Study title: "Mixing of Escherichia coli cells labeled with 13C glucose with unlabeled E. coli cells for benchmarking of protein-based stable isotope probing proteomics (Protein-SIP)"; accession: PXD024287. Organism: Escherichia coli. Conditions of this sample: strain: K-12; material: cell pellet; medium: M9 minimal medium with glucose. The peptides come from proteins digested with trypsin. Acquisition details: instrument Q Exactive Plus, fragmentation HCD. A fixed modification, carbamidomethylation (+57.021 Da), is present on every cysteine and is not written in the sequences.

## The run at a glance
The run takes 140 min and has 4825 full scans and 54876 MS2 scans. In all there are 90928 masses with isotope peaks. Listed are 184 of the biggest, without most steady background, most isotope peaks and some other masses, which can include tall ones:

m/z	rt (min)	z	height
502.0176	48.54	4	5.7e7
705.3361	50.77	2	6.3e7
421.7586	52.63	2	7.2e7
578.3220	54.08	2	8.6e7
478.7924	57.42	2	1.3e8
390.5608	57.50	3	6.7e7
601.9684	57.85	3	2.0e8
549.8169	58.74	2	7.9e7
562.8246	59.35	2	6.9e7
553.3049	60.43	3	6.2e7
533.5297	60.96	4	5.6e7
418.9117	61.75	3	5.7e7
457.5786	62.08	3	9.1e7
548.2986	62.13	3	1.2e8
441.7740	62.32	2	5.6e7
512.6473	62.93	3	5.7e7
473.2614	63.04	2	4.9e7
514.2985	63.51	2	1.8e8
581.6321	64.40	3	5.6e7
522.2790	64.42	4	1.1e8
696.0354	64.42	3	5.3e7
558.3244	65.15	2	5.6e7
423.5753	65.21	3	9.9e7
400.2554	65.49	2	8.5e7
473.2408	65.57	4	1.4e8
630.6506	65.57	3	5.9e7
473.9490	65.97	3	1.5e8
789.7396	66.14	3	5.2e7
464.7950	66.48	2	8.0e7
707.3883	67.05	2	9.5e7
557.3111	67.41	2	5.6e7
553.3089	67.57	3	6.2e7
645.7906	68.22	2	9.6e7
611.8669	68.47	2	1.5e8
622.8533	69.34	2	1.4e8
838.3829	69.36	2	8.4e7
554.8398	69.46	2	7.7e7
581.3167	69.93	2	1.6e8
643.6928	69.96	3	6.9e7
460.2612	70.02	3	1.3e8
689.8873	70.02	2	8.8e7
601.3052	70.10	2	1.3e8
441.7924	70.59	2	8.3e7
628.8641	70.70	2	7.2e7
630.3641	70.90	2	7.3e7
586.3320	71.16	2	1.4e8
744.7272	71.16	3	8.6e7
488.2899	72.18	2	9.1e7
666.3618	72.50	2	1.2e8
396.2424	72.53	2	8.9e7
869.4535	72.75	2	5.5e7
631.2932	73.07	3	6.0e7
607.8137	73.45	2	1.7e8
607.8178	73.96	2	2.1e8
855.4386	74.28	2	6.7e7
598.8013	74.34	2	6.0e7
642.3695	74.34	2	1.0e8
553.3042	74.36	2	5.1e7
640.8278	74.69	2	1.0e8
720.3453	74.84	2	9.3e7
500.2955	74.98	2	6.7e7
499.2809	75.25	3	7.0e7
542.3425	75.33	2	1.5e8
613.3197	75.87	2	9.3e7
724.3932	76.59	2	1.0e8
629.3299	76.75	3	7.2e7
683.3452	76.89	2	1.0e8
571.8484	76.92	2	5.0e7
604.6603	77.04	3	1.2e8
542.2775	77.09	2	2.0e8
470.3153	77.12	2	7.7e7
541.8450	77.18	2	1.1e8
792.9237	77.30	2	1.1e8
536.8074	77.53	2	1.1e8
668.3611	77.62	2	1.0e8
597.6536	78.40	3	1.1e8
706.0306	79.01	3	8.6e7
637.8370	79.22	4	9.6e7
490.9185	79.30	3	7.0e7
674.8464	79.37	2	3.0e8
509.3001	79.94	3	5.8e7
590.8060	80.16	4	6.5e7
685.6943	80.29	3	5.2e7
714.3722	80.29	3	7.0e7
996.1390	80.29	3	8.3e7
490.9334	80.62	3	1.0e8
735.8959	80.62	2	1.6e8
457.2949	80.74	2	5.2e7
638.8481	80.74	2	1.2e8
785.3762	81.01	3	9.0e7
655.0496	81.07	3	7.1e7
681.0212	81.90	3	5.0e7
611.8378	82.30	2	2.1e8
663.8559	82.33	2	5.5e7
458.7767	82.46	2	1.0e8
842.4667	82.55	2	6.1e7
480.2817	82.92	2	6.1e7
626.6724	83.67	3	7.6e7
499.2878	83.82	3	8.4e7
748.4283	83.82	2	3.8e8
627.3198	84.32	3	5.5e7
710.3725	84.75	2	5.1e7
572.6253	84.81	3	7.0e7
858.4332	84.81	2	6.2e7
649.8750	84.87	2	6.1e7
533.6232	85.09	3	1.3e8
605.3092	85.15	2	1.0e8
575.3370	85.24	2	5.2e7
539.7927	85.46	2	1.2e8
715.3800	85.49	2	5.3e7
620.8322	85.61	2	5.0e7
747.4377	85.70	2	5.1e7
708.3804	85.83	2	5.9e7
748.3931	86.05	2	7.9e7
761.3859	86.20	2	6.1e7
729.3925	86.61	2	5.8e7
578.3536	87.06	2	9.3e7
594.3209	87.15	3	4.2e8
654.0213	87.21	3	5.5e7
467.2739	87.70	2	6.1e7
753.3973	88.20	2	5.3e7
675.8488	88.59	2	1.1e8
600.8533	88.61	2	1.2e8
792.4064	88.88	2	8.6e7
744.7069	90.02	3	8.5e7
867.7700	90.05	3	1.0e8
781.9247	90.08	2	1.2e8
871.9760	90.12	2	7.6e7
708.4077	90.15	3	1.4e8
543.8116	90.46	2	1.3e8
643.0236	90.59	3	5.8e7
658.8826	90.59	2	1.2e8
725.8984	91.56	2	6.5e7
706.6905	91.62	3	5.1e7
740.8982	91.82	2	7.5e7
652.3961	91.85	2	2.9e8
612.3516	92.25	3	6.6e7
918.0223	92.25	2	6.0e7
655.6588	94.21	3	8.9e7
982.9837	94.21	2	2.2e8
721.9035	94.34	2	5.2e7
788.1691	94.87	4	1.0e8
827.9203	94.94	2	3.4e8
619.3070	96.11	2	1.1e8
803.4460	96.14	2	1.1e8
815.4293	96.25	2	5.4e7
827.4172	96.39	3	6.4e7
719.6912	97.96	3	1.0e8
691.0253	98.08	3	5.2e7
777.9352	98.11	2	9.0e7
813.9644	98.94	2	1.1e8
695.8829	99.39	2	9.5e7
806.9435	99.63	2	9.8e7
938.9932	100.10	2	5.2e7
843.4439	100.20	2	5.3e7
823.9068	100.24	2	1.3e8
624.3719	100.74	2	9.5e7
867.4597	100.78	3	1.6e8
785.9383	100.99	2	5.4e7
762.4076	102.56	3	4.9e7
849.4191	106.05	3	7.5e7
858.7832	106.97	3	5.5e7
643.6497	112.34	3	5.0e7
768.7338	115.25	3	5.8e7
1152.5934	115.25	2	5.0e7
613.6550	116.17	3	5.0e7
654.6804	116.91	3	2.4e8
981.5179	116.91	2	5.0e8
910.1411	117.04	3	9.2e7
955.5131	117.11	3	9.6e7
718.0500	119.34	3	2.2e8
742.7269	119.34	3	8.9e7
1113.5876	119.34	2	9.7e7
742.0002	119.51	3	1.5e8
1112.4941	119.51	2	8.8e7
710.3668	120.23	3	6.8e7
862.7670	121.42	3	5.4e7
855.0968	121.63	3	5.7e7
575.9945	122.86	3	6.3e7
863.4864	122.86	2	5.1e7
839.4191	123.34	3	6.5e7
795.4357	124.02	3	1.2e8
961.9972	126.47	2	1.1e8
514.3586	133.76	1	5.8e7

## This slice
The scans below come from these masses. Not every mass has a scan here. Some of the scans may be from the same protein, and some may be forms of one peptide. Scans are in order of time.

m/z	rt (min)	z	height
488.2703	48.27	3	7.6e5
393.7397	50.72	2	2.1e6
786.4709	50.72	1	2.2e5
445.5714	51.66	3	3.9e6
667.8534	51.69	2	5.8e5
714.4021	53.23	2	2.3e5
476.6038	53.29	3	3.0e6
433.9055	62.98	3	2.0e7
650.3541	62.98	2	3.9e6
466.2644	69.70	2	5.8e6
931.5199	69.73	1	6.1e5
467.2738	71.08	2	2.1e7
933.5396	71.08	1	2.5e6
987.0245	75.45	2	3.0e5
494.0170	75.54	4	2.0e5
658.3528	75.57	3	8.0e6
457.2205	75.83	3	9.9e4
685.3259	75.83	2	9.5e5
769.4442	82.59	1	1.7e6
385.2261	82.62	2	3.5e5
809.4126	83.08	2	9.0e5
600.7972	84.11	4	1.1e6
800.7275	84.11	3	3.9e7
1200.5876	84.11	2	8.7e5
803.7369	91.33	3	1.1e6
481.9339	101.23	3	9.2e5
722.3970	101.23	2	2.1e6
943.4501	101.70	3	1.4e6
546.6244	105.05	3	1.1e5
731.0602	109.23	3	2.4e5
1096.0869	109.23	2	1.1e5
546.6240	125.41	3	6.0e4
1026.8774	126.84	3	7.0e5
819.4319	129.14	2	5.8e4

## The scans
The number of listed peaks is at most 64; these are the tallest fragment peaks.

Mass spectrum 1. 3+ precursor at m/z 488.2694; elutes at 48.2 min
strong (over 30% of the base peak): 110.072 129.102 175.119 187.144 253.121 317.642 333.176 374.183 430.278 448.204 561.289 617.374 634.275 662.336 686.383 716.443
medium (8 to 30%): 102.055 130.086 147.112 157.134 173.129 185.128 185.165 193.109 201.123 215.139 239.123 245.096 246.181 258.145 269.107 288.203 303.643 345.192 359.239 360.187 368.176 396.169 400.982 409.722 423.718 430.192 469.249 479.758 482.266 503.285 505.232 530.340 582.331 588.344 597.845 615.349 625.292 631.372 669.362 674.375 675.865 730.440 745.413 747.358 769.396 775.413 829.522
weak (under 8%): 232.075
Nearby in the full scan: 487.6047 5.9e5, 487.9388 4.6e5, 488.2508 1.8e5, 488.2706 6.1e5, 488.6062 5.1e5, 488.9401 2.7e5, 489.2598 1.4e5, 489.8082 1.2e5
Leading candidate: HMVHELVSNLRK
Confidence: 99%
Runners-up: none found
Source protein: Triosephosphate isomerase (tpiA, P0A860)
Annotated peaks: {"immonium E": 102.055, "immonium H": 110.072, "y1-H2O": 129.102, "y1-NH3": 130.086, "y1": 147.112, "b4(2+)": 253.121, "b2": 269.107, "b5(2+)": 317.642, "b3": 368.176, "b6(2+)": 374.183, "b7(2+)": 423.718, "precursor-H2O(3+)": 482.266, "b4": 505.232, "y4": 530.340, "y10(2+)": 597.845, "y5": 617.374, "b5": 634.275, "y6": 716.443, "b6": 747.358, "y7": 829.522}

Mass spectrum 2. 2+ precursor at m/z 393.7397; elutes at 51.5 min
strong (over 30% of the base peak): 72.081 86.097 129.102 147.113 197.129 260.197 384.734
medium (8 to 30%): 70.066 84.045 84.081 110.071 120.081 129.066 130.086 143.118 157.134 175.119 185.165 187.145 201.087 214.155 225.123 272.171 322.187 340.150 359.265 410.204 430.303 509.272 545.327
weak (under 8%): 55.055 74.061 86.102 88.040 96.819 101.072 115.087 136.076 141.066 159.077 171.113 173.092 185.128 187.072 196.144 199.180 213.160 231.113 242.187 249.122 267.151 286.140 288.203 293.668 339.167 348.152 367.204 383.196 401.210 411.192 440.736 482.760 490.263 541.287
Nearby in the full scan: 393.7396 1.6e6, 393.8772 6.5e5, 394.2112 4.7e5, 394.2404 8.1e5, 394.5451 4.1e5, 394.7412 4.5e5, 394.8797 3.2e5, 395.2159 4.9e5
Leading candidate: QIDAVLK
Confidence: 99%
Runners-up: none found
Source protein: Triosephosphate isomerase (tpiA, P0A860)
Annotated peaks: {"immonium V": 72.081, "immonium Q-NH3": 84.045, "immonium K-NH3": 84.081, "immonium L/I": 86.097, "immonium D": 88.040, "a1": 101.072, "y1-H2O": 129.102, "y1-NH3": 130.086, "int(AV-CO)": 143.118, "y1": 147.113, "int(DA-CO)": 159.077, "int(AV)": 171.113, "int(VL-CO)": 185.165, "int(DA)": 187.072, "int(VL)": 213.160, "a2": 214.155, "b2-NH3": 225.123, "y2-H2O": 242.187, "y2": 260.197, "int(DAV)": 286.140, "b3-H2O": 339.167, "b3-NH3": 340.150, "y3": 359.265, "precursor-H2O(2+)": 384.734, "b4-H2O": 410.204, "b4-NH3": 411.192, "y4": 430.303, "b5-H2O": 509.272, "y5": 545.327}

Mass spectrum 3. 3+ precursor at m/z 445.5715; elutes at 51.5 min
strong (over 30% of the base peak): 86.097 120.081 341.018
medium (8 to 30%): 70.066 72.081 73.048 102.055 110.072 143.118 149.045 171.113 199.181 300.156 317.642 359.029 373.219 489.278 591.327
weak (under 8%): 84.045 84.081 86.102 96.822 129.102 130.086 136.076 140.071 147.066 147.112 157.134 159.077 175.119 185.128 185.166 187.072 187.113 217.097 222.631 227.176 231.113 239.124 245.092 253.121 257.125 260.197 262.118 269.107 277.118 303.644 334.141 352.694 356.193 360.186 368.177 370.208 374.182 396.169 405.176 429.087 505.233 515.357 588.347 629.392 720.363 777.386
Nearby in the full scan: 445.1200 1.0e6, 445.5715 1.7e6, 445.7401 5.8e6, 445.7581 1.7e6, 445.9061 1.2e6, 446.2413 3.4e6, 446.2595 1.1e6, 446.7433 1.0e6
Compared with scan 1, the neutral mass is about 128.09 Da lighter. Shared peaks include scan 1's b2, b3, b4, b4(2+), b5(2+) and b6(2+). Moved by the same mass: that scan's y5 to 489.278 (y4 here), y6 to 588.347 (y5 here).
Leading candidate: HMVHELVSNLR
Confidence: 99%
Runners-up: none found
Source protein: Triosephosphate isomerase (tpiA, P0A860)
Annotated peaks: {"immonium V": 72.081, "immonium E-H2O": 84.045, "immonium L/I": 86.097, "immonium E": 102.055, "immonium H": 110.072, "y1": 175.119, "b4(2+)": 253.121, "b2": 269.107, "b5(2+)": 317.642, "b3": 368.177, "b6(2+)": 374.182, "y4": 489.278, "b4": 505.233, "y5": 588.347}

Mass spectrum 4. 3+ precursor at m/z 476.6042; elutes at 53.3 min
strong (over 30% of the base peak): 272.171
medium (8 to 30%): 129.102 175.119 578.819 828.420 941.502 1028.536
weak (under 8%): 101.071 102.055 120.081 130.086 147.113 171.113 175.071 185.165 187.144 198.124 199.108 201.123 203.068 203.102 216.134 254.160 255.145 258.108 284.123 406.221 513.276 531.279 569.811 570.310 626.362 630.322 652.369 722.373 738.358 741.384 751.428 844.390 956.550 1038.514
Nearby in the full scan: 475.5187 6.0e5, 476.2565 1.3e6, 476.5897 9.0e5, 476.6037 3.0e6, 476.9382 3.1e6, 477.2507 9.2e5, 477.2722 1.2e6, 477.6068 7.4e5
Leading candidate: KSISDIIAGRDPR
Confidence: 90%
Runners-up: none found
Source protein: Phospho-2-dehydro-3-deoxyheptonate aldolase, Tyr-sensitive (aroF, P00888)
Annotated peaks: {"int(SD-CO)": 175.071, "y1": 175.119, "b2-H2O": 198.124, "b2-NH3": 199.108, "int(SI)": 201.123, "int(SD)": 203.068, "b2": 216.134, "y2-H2O": 254.160, "y2-NH3": 255.145, "y2": 272.171, "b5": 531.279, "b11-H2O(2+)": 569.811, "b11-NH3(2+)": 570.310, "b11(2+)": 578.819}

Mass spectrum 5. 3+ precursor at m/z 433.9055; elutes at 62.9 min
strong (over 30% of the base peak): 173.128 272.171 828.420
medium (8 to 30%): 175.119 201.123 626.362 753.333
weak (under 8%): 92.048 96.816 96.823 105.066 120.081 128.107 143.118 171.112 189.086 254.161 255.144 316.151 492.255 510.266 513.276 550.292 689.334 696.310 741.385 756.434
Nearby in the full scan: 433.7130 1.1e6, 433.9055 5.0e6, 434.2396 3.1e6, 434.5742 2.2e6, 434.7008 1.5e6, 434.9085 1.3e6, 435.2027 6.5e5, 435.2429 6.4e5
Leading candidate: SISDIIAGRDPR
Confidence: 90%
Runners-up: none found
Source protein: Phospho-2-dehydro-3-deoxyheptonate aldolase, Tyr-sensitive (aroF, P00888)
Annotated peaks: {"a2": 173.128, "y1": 175.119, "b2": 201.123, "y2-H2O": 254.161, "y2-NH3": 255.144, "y2": 272.171, "int(ISD)": 316.151, "y10(2+)": 550.292}

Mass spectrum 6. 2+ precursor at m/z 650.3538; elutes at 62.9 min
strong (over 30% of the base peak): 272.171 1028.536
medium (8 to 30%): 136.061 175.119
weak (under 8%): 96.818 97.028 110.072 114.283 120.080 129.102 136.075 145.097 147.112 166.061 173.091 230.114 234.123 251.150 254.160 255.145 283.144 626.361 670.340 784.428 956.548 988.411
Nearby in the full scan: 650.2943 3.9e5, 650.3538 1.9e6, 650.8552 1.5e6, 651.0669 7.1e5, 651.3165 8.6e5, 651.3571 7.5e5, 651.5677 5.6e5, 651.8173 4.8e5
Leading candidate: SISDIIAGRDPR
Confidence: 90%
Runners-up: none found
Source protein: Phospho-2-dehydro-3-deoxyheptonate aldolase, Tyr-sensitive (aroF, P00888)
Annotated peaks: {"y1": 175.119, "y2-H2O": 254.160, "y2-NH3": 255.145, "y2": 272.171, "y7": 784.428, "b10": 1028.536}

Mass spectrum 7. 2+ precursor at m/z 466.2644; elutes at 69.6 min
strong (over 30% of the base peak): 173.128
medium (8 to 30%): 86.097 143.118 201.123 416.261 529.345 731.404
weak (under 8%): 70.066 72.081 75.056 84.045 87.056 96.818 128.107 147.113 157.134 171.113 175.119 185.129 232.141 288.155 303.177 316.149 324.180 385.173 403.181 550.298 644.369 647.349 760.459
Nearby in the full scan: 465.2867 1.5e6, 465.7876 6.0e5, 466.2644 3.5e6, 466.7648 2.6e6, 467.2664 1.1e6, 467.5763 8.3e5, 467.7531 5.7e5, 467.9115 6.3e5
Leading candidate: SISDIIAGR
Confidence: 99%
Runners-up: none found
Source protein: Phospho-2-dehydro-3-deoxyheptonate aldolase, Tyr-sensitive (aroF, P00888)
Annotated peaks: {"immonium L/I": 86.097, "int(IA-CO)": 157.134, "a2": 173.128, "y1": 175.119, "int(IA)": 185.129, "b2": 201.123, "y2": 232.141, "b3": 288.155, "y3": 303.177, "int(ISD)": 316.149, "b4-H2O": 385.173, "b4": 403.181, "y4": 416.261, "y5": 529.345, "y6": 644.369, "y7": 731.404}

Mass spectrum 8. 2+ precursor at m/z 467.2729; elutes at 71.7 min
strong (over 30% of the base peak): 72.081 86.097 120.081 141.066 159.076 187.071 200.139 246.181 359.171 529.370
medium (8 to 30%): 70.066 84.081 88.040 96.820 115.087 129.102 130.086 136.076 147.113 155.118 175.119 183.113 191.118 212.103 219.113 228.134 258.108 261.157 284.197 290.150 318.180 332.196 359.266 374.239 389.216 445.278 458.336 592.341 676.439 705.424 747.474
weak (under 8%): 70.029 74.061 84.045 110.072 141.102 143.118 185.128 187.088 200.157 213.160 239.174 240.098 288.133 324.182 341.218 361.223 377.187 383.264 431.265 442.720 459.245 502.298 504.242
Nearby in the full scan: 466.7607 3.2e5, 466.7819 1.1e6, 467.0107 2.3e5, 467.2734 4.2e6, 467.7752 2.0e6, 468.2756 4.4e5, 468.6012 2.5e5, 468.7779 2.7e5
Leading candidate: ADAFAVIVK
Confidence: 99%
Runners-up: none found
Source protein: Triosephosphate isomerase (tpiA, P0A860)
Annotated peaks: {"immonium V": 72.081, "immonium K-NH3": 84.081, "immonium L/I": 86.097, "immonium D": 88.040, "immonium F": 120.081, "y1-H2O": 129.102, "y1-NH3": 130.086, "y1": 147.113, "a2": 159.076, "b2": 187.071, "int(AF-CO)": 191.118, "int(VI)": 213.160, "int(AF)": 219.113, "b3-H2O": 240.098, "y2": 246.181, "b3": 258.108, "int(AVI)": 284.197, "int(AFA)": 290.150, "int(FAV)": 318.180, "y3": 359.266, "y7(2+)": 374.239, "int(AVIV)": 383.264, "int(AFAV)": 389.216, "int(FAVI)": 431.265, "y4": 458.336, "y5": 529.370, "y6": 676.439, "y7": 747.474}

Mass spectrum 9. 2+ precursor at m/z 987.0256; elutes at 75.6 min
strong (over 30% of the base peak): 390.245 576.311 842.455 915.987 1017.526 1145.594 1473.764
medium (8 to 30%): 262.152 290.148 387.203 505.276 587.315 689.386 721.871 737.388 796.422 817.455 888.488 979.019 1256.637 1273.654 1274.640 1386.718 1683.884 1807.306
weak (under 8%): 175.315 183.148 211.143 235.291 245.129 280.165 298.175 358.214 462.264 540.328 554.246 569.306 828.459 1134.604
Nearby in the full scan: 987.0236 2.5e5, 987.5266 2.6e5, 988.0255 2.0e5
Leading candidate: AAFPLSLQQEAQIADSRK
Confidence: 99%
Runners-up: none found
Source protein: Phospho-2-dehydro-3-deoxyheptonate aldolase, Tyr-sensitive (aroF, P00888)
Annotated peaks: {"int(PL-CO)": 183.148, "int(PL)": 211.143, "int(FP)": 245.129, "a3": 262.152, "int(PLS-H2O)": 280.165, "b3": 290.148, "int(PLS)": 298.175, "int(FPL)": 358.214, "b4": 387.203, "y3": 390.245, "y4": 505.276, "b6-H2O": 569.306, "y5": 576.311, "b6": 587.315, "y6": 689.386, "y13(2+)": 737.388, "y7": 817.455, "b8": 828.459, "y15(2+)": 842.455, "y8": 888.488, "y16(2+)": 915.987, "y9": 1017.526, "y10": 1145.594, "y11-NH3": 1256.637, "y11": 1273.654, "y12": 1386.718, "y13": 1473.764, "y15": 1683.884}

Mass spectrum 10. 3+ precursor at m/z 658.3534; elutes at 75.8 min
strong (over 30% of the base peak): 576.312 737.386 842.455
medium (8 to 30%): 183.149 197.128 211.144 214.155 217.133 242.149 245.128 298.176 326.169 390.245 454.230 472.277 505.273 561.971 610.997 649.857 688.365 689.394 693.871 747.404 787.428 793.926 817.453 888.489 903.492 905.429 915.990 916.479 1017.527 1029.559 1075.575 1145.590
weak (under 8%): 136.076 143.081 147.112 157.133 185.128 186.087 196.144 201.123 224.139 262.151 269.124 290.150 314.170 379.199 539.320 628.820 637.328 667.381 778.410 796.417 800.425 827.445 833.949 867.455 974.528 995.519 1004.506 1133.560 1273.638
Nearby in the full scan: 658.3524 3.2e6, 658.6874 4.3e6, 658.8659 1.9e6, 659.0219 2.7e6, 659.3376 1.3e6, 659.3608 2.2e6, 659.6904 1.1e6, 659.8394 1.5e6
Same neutral mass as scan 9, at another charge and at about the same time. The peaks in common include that scan's y7, y8, y9, y10, y11, y13(2+), y15(2+) and y16(2+).
Leading candidate: AAFPLSLQQEAQIADSRK
Confidence: 99%
Runners-up: none found
Source protein: Phospho-2-dehydro-3-deoxyheptonate aldolase, Tyr-sensitive (aroF, P00888)
Annotated peaks: {"b2": 143.081, "y1": 147.112, "int(IA-CO)": 157.133, "int(PL-CO)": 183.149, "int(IA)": 185.128, "int(LS)": 201.123, "int(PL)": 211.144, "int(FP-CO)": 217.133, "int(FP)": 245.128, "a3": 262.151, "b3": 290.150, "int(PLS)": 298.176, "y3": 390.245, "y4": 505.273, "int(PLSLQ)": 539.320, "y15(3+)": 561.971, "y5": 576.312, "y16(3+)": 610.997, "y11-NH3(2+)": 628.820, "y11(2+)": 637.328, "int(PLSLQQ)": 667.381, "y6": 689.394, "y12(2+)": 693.871, "y13(2+)": 737.386, "y14(2+)": 793.926, "y7-NH3": 800.425, "y7": 817.453, "y15-NH3(2+)": 833.949, "y15(2+)": 842.455, "y8": 888.489, "y16(2+)": 915.990, "y9": 1017.527, "y10": 1145.590, "y11": 1273.638}
Another precursor seems to contribute: QLTAGVFQPLDK/2 at m/z 658.87, with b2 242.149, y4 472.277, y6 747.404, y8 903.492, y9 974.528, y10 1075.575

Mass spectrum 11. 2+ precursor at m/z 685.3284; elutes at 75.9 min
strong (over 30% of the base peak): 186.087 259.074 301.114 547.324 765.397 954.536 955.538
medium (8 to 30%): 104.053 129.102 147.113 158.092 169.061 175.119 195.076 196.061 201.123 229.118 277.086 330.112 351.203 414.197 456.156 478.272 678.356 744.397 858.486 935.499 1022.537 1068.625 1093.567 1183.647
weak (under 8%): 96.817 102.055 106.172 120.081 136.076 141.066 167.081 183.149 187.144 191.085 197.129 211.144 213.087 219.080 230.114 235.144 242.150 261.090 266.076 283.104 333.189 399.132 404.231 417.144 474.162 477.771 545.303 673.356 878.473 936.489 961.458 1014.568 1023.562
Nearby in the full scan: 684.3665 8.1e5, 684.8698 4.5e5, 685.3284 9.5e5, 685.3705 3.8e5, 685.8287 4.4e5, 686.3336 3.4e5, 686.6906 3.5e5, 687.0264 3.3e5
Leading candidate: EM(+15.99)ASGLSMPVGFK
Confidence: 99%
Runners-up: none found
Source protein: Phospho-2-dehydro-3-deoxyheptonate aldolase, Tyr-sensitive (aroF, P00888)
Annotated peaks: {"a1": 102.055, "immonium M": 104.053, "immonium F": 120.081, "y1-H2O": 129.102, "y1": 147.113, "b2-CH4SO": 213.087, "b2-H2O": 259.074, "b2": 277.086, "b3-H2O": 330.112, "y3-H2O": 333.189, "y3": 351.203, "b4-H2O": 417.144, "b5-H2O": 474.162, "y5": 547.324, "y6": 678.356, "y7": 765.397, "y8": 878.473, "y9": 935.499, "y10": 1022.537, "y11": 1093.567}
Another precursor seems to contribute: NADLPLAQAAIDR/2 at m/z 684.37, with y1 175.119, b2 186.087, b3 301.114, b4 414.197, y5 545.303, y7 744.397, y9 954.536

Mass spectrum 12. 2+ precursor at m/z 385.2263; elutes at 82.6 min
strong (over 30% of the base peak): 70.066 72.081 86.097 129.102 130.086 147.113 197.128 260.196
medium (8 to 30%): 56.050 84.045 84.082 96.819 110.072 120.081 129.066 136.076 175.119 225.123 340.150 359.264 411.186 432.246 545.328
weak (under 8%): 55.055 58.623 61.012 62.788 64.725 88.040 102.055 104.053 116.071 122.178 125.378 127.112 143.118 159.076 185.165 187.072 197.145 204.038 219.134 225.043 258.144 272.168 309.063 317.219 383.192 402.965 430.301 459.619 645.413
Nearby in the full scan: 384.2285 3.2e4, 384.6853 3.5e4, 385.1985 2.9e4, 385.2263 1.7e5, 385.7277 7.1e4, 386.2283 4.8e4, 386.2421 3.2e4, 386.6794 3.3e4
Against scan 2, this peptide measures about 17.03 Da lighter. Recurring here: scan 2's y1, y2, y3, y4 and y5.
Leading candidate: (-17.03)-QIDAVLK
Confidence: 99%
Runners-up: none found
Source protein: Triosephosphate isomerase (tpiA, P0A860)
Annotated peaks: {"immonium V": 72.081, "a1": 84.045, "immonium K-NH3": 84.082, "immonium L/I": 86.097, "immonium D": 88.040, "y1-H2O": 129.102, "y1-NH3": 130.086, "y1": 147.113, "int(DA-CO)": 159.076, "int(DA)": 187.072, "a2": 197.128, "b2": 225.123, "y2": 260.196, "b3": 340.150, "y3": 359.264, "a4": 383.192, "b4": 411.186, "y4": 430.301, "y5": 545.328}

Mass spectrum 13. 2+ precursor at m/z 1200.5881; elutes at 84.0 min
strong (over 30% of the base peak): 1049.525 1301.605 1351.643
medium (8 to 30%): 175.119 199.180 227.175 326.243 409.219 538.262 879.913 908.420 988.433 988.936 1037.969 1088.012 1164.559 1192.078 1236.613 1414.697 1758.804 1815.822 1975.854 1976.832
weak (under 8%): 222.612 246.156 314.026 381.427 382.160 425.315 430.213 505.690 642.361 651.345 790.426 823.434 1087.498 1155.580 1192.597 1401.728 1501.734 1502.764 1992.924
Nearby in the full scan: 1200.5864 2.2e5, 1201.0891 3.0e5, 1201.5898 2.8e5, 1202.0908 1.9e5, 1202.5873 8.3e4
Leading candidate: LLVVCGPCSIHDPETALEYAR
Confidence: 99%
Runners-up: none found
Source protein: Phospho-2-dehydro-3-deoxyheptonate aldolase, Tyr-sensitive (aroF, P00888)
Annotated peaks: {"y1": 175.119, "a2": 199.180, "b2": 227.175, "y2": 246.156, "b3": 326.243, "y3": 409.219, "b4": 425.315, "y4": 538.262, "b6": 642.361, "y5": 651.345, "y7": 823.434, "y15(2+)": 879.913, "y16(2+)": 908.420, "y17(2+)": 988.433, "y17(2+)+i": 988.936, "y18(2+)": 1037.969, "y9": 1049.525, "y19(2+)": 1087.498, "y10": 1164.559, "precursor-NH3(2+)": 1192.078, "b11": 1236.613, "y11": 1301.605, "b12": 1351.643, "y12": 1414.697, "y13": 1501.734, "y15": 1758.804, "y16": 1815.822, "y17": 1975.854}

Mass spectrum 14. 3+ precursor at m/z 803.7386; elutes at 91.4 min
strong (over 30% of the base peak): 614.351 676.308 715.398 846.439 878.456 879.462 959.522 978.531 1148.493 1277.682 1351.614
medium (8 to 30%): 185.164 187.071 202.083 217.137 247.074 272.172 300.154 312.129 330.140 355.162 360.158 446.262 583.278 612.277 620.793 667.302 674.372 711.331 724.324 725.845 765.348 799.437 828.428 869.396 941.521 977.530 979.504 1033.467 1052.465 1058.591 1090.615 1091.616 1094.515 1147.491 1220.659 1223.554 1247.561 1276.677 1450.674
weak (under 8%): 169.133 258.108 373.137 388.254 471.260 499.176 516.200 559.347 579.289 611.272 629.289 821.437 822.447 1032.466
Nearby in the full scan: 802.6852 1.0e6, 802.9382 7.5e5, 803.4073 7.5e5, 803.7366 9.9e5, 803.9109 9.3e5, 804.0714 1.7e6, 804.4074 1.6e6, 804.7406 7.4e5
Leading candidate: DALN(+0.98)NVHITDEQVLMTPEQLK
Confidence: 55%
Runners-up: DALNN(+0.98)VHITDEQVLMTPEQLK (40%)
Localization is not certain.
Source protein: Phospho-2-dehydro-3-deoxyheptonate aldolase, Tyr-sensitive (aroF, P00888)
Annotated peaks under the best match: {"b2": 187.071, "int(EQ)": 258.108, "b3": 300.154, "int(PEQ)": 355.162, "int(DEQ)": 373.137, "y3": 388.254, "y8-H2O(2+)": 471.260, "b6-NH3": 611.272, "b11(2+)": 612.277, "y5": 614.351, "b12-H2O(2+)": 667.302, "b12(2+)": 676.308, "y6": 715.398, "b13(2+)": 725.845, "b7": 765.348, "y7-H2O": 828.428, "y7": 846.439, "y8-H2O": 941.521, "y8": 959.522, "y9": 1058.591, "b10": 1094.515, "b11": 1223.554, "b12": 1351.614, "b13": 1450.674}

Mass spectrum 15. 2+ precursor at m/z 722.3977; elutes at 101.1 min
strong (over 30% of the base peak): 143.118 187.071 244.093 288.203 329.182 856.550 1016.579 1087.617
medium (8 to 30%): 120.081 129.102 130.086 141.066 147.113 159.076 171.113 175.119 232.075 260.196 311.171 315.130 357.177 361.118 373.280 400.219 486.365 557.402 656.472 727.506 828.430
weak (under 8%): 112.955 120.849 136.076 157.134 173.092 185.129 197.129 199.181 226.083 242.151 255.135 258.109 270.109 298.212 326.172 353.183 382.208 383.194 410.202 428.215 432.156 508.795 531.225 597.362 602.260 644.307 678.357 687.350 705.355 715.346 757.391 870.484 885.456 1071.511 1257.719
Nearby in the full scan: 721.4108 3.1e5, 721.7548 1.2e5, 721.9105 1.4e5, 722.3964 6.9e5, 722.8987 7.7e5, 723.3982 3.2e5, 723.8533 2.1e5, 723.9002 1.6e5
Leading candidate: GEGIACEAVALLIK
Confidence: 99%
Runners-up: none found
Source protein: 2-C-methyl-D-erythritol 2,4-cyclodiphosphate synthase (ispF, P62618)
Annotated peaks: {"y1-H2O": 129.102, "y1-NH3": 130.086, "int(GI-CO)": 143.118, "y1": 147.113, "int(IA-CO)": 157.134, "a2": 159.076, "int(GI)": 171.113, "int(IA)": 185.129, "b2": 187.071, "b3-H2O": 226.083, "int(AC)": 232.075, "int(GIA)": 242.151, "b3": 244.093, "y2": 260.196, "int(ALL)": 298.212, "a4": 329.182, "b4": 357.177, "int(ACE)": 361.118, "y3": 373.280, "a5": 400.219, "b5-H2O": 410.202, "b5": 428.215, "int(ACEA)": 432.156, "y4": 486.365, "y9(2+)": 508.795, "y5": 557.402, "y6": 656.472, "y7": 727.506, "y8": 856.550, "y9": 1016.579, "b11": 1071.511, "y10": 1087.617, "y12": 1257.719}

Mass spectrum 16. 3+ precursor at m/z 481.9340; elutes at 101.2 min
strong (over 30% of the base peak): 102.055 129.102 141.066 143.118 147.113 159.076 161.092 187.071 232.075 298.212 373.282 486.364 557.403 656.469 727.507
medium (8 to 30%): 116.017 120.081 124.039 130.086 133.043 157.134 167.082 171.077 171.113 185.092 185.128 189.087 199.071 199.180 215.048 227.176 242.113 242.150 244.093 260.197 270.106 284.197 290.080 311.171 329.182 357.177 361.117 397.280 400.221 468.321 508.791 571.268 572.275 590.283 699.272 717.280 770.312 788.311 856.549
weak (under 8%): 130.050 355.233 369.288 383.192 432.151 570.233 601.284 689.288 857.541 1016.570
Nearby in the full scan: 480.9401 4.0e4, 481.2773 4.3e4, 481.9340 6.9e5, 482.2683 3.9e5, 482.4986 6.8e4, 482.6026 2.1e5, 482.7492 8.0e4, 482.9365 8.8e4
The same neutral mass as scan 15, at another charge and at about the same time. Recurring here: scan 15's y3, y4, y5, y6, y7, y8, y9 and y9(2+).
Leading candidate: GEGIACEAVALLIK
Confidence: 99%
Runners-up: none found
Source protein: 2-C-methyl-D-erythritol 2,4-cyclodiphosphate synthase (ispF, P62618)
Annotated peaks: {"immonium E": 102.055, "y1-H2O": 129.102, "y1-NH3": 130.086, "immonium C(cam)": 133.043, "int(GI-CO)": 143.118, "y1": 147.113, "int(IA-CO)": 157.134, "a2": 159.076, "int(GI)": 171.113, "int(IA)": 185.128, "b2": 187.071, "int(LL-CO)": 199.180, "int(LL)": 227.176, "int(AC)": 232.075, "int(GIA)": 242.150, "b3": 244.093, "y2": 260.197, "int(VAL)": 284.197, "int(CE)": 290.080, "int(ALL)": 298.212, "a4": 329.182, "int(AVAL)": 355.233, "b4": 357.177, "int(ACE)": 361.117, "y3": 373.282, "int(VALL)": 397.280, "int(ACEA)": 432.151, "y4": 486.364, "y9(2+)": 508.791, "y5": 557.403, "b6-H2O": 570.233, "y6": 656.469, "a7": 689.288, "b7-H2O": 699.272, "b7": 717.280, "y7": 727.507, "b8-H2O": 770.312, "y8": 856.549, "y9": 1016.570}

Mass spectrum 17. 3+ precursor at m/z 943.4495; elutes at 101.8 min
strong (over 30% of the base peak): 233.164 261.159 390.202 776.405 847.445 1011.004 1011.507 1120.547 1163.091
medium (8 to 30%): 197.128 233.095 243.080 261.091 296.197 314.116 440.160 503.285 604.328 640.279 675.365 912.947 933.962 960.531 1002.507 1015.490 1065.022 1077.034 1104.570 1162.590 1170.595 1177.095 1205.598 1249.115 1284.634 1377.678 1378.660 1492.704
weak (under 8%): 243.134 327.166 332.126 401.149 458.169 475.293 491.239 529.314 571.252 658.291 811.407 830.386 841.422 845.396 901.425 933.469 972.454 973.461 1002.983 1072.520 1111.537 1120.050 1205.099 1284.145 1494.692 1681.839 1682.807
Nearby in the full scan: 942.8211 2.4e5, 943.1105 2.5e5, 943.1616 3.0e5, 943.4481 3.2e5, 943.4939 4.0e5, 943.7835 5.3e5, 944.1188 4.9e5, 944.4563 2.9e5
Leading candidate: EMASGLSMPVGFKN(+0.98)GTDGSLATAINAMR selected as M+1
Confidence: 90%
Runners-up: none found
Source protein: Phospho-2-dehydro-3-deoxyheptonate aldolase, Tyr-sensitive (aroF, P00888)
Annotated peaks: {"a2": 233.095, "b2-H2O": 243.080, "b2": 261.091, "b3-H2O": 314.116, "b3": 332.126, "b4-H2O": 401.149, "b5-H2O": 458.169, "y4": 491.239, "int(PVGFK)": 529.314, "b6-H2O": 571.252, "y5": 604.328, "b7-H2O": 658.291, "y6": 675.365, "y7": 776.405, "y8": 847.445, "y18(2+)": 912.947, "y9": 960.531, "y20-NH3(2+)": 1002.507, "y20(2+)": 1011.004, "y20(2+)+i": 1011.507, "y11": 1104.570, "y22-NH3(2+)": 1111.537, "y22(2+)": 1120.050, "y22(2+)+i": 1120.547, "y24(2+)": 1205.099, "y24(2+)+i": 1205.598, "y26(2+)": 1284.145, "y14": 1377.678, "y15": 1492.704}

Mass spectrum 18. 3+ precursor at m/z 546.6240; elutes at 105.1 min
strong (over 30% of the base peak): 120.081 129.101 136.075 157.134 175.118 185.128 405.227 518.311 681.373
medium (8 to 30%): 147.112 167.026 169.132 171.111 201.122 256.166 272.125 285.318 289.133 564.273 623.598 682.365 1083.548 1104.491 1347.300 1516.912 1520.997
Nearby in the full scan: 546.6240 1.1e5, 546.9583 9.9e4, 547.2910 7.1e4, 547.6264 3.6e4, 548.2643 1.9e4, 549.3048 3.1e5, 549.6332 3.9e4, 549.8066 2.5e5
Leading candidate: ALAAEVSDSLYLVMR
Confidence: 99%
Runners-up: none found
Source protein: Phospho-2-dehydro-3-deoxyheptonate aldolase, Tyr-sensitive (aroF, P00888)
Annotated peaks: {"immonium Y": 136.075, "a2": 157.134, "y1": 175.118, "b2": 185.128, "int(SL)": 201.122, "b3": 256.166, "int(AAE)": 272.125, "y2-NH3": 289.133, "y3": 405.227, "y4": 518.311, "y5": 681.373, "y9": 1083.548}

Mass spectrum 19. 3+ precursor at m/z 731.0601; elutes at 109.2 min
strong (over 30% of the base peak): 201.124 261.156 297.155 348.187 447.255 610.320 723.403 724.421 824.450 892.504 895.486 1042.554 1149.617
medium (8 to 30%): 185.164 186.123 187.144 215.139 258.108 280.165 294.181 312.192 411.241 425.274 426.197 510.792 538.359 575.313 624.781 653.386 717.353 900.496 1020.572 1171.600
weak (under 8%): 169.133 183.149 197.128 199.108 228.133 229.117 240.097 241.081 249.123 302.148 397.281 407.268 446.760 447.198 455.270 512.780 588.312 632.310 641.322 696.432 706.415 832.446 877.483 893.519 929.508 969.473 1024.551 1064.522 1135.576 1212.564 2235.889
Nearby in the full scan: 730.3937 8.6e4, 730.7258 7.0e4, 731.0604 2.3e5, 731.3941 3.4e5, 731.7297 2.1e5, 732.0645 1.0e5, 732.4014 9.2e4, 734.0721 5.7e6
Leading candidate: LPTIIDAPAQEFATIYVSGGK
Confidence: 95%
Runners-up: none found
Source protein: Cys-tRNA(Pro)/Cys-tRNA(Cys) deacylase YbaK (ybaK, P0AAR3)
Annotated peaks: {"a2": 183.149, "y2-H2O": 186.123, "int(TI-CO)": 187.144, "int(TI-H2O)": 197.128, "int(PT)": 199.108, "int(ID-CO)": 201.124, "int(TI)": 215.139, "int(ID)": 229.117, "int(QE-H2O)": 240.097, "int(QE)": 258.108, "y3": 261.156, "b3-H2O": 294.181, "int(PAQ)": 297.155, "b3": 312.192, "y4": 348.187, "a4": 397.281, "b4-H2O": 407.268, "b4": 425.274, "int(PAQE)": 426.197, "y5": 447.255, "y10-H2O(2+)": 512.780, "b5": 538.359, "y6": 610.320, "y12-H2O(2+)": 641.322, "b6": 653.386, "a7": 696.432, "b7-H2O": 706.415, "y7": 723.403, "b7": 724.421, "y8": 824.450, "y9-H2O": 877.483, "y9": 895.486, "b10": 1020.572, "y10-H2O": 1024.551, "y10": 1042.554, "b11": 1149.617, "y11": 1171.600}

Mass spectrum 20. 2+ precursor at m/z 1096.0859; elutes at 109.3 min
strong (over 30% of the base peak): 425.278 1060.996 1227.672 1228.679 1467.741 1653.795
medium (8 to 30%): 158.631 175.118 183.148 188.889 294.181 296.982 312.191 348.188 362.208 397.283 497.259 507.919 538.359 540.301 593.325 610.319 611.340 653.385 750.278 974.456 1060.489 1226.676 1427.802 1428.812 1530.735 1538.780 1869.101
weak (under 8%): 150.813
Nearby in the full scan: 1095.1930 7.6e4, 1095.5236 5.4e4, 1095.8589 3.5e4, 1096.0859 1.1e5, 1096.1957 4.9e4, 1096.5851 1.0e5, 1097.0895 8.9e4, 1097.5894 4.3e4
Same neutral mass as scan 19, in a different charge state and at about the same time. Recurring here: that scan's b3, b4, b5, b6, y4 and y6.
Leading candidate: LPTIIDAPAQEFATIYVSGGK
Confidence: 90%
Runners-up: none found
Source protein: Cys-tRNA(Pro)/Cys-tRNA(Cys) deacylase YbaK (ybaK, P0AAR3)
Annotated peaks: {"a2": 183.148, "b3-H2O": 294.181, "b3": 312.191, "y4": 348.188, "a4": 397.283, "b4": 425.278, "b5": 538.359, "int(PTIID)": 540.301, "y6": 610.319, "int(PTIIDA)": 611.340, "b6": 653.385, "y14": 1467.741, "y15": 1538.780, "y16": 1653.795}

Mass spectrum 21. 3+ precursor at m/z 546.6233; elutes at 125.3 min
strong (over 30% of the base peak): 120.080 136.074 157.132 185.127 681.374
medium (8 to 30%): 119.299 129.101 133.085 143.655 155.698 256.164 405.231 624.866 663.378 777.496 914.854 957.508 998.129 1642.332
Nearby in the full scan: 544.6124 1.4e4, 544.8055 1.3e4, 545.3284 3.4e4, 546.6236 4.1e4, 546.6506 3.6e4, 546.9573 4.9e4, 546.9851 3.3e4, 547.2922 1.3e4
Same precursor as scan 18, but 20 min later. Recurring here: that scan's b2, b3, y3 and y5.
Leading candidate: ALAAEVSDSLYLVMR
Confidence: 90%
Runners-up: none found
Source protein: Phospho-2-dehydro-3-deoxyheptonate aldolase, Tyr-sensitive (aroF, P00888)
Annotated peaks: {"immonium Y": 136.074, "a2": 157.132, "b2": 185.127, "b3": 256.164, "y3": 405.231, "y5": 681.374, "b10": 957.508}

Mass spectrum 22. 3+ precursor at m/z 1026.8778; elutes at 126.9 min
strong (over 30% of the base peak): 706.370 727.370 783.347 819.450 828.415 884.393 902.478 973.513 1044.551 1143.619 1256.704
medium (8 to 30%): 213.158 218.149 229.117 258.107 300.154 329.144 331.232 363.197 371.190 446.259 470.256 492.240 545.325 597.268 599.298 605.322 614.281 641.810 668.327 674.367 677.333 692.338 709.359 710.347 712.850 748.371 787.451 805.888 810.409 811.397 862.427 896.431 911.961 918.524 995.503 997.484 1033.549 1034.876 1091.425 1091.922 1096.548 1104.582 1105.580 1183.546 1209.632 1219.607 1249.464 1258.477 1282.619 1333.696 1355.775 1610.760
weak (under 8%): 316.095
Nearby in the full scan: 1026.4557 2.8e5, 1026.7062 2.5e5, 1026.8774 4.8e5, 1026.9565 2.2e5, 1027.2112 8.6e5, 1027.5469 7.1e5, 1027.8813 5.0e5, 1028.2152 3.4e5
Leading candidate: GSVGAGNAITPEEVAAADLVIVAADIEVDLAK
Confidence: 99%
Runners-up: none found
Source protein: PTS system fructose-specific EIIB'BC component (fruA, P20966)
Annotated peaks: {"int(LV)": 213.158, "y2": 218.149, "int(EV)": 229.117, "int(AAD)": 258.107, "int(EVA)": 300.154, "int(AAAD)": 329.144, "y3": 331.232, "int(EVAA)": 371.190, "y4": 446.259, "y5": 545.325, "b8": 614.281, "y6": 674.367, "b9-H2O": 709.359, "b9-NH3": 710.347, "b9": 727.370, "y7": 787.451, "b10-H2O": 810.409, "b10-NH3": 811.397, "y16-NH3(2+)": 819.450, "b10": 828.415, "y8": 902.478, "y9": 973.513, "y10": 1044.551, "y11": 1143.619, "b13": 1183.546, "y12": 1256.704, "b14": 1282.619, "y13": 1355.775, "b18": 1610.760}

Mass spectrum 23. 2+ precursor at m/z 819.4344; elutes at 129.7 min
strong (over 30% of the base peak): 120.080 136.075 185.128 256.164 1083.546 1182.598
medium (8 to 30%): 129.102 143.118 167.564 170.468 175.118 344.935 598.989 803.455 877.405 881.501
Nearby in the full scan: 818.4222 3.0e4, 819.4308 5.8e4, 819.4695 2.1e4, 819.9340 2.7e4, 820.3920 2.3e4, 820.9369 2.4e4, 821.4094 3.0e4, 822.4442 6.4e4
The same neutral mass as scan 18, in a different charge state, but 25 min later. The peaks in common include that scan's b2, b3, y1 and y9.
Leading candidate: ALAAEVSDSLYLVMR
Confidence: 90%
Runners-up: none found
Source protein: Phospho-2-dehydro-3-deoxyheptonate aldolase, Tyr-sensitive (aroF, P00888)
Annotated peaks: {"immonium Y": 136.075, "y1": 175.118, "b2": 185.128, "b3": 256.164, "y9": 1083.546}

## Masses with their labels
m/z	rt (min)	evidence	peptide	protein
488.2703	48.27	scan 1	HMVHELVSNLRK	tpiA
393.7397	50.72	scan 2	QIDAVLK	tpiA
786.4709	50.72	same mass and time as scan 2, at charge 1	QIDAVLK	tpiA
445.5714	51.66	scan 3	HMVHELVSNLR	tpiA
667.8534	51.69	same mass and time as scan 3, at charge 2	HMVHELVSNLR	tpiA
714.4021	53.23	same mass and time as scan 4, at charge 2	KSISDIIAGRDPR	aroF
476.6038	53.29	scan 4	KSISDIIAGRDPR	aroF
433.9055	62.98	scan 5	SISDIIAGRDPR	aroF
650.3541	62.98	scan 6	SISDIIAGRDPR	aroF
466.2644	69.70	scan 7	SISDIIAGR	aroF
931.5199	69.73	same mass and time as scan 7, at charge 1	SISDIIAGR	aroF
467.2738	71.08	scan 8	ADAFAVIVK	tpiA
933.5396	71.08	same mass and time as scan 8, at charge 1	ADAFAVIVK	tpiA
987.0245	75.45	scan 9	AAFPLSLQQEAQIADSRK	aroF
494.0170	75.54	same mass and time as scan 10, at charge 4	AAFPLSLQQEAQIADSRK	aroF
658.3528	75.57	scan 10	AAFPLSLQQEAQIADSRK	aroF
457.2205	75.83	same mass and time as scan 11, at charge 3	EM(+15.99)ASGLSMPVGFK	aroF
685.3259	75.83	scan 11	EM(+15.99)ASGLSMPVGFK	aroF
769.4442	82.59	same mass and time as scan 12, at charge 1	(-17.03)-QIDAVLK	tpiA
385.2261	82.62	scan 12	(-17.03)-QIDAVLK	tpiA
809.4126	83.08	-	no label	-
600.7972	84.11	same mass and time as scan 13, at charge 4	LLVVCGPCSIHDPETALEYAR	aroF
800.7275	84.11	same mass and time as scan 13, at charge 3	LLVVCGPCSIHDPETALEYAR	aroF
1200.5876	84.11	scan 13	LLVVCGPCSIHDPETALEYAR	aroF
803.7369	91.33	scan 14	DALN(+0.98)NVHITDEQVLMTPEQLK (site uncertain)	aroF
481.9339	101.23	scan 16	GEGIACEAVALLIK	ispF
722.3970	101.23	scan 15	GEGIACEAVALLIK	ispF
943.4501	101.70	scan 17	EMASGLSMPVGFKN(+0.98)GTDGSLATAINAMR selected as M+1	aroF
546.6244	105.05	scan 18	ALAAEVSDSLYLVMR	aroF
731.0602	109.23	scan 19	LPTIIDAPAQEFATIYVSGGK	ybaK
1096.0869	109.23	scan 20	LPTIIDAPAQEFATIYVSGGK	ybaK
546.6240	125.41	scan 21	ALAAEVSDSLYLVMR	aroF
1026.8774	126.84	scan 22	GSVGAGNAITPEEVAAADLVIVAADIEVDLAK	fruA
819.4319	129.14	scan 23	ALAAEVSDSLYLVMR	aroF

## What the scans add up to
- Scans 1, 2, 3, 8 and 12: 4 peptides of Triosephosphate isomerase (tpiA, P0A860). These scans cover residues 17-28, 146-152 and 239-247 of its 255 residues.
- Scans 4, 5, 6, 7, 9, 10, 11, 13, 14, 17, 18, 21 and 23: 9 peptides of Phospho-2-dehydro-3-deoxyheptonate aldolase, Tyr-sensitive (aroF, P00888). These scans cover residues 4-75, 79-93 and 175-202 of its 356 residues.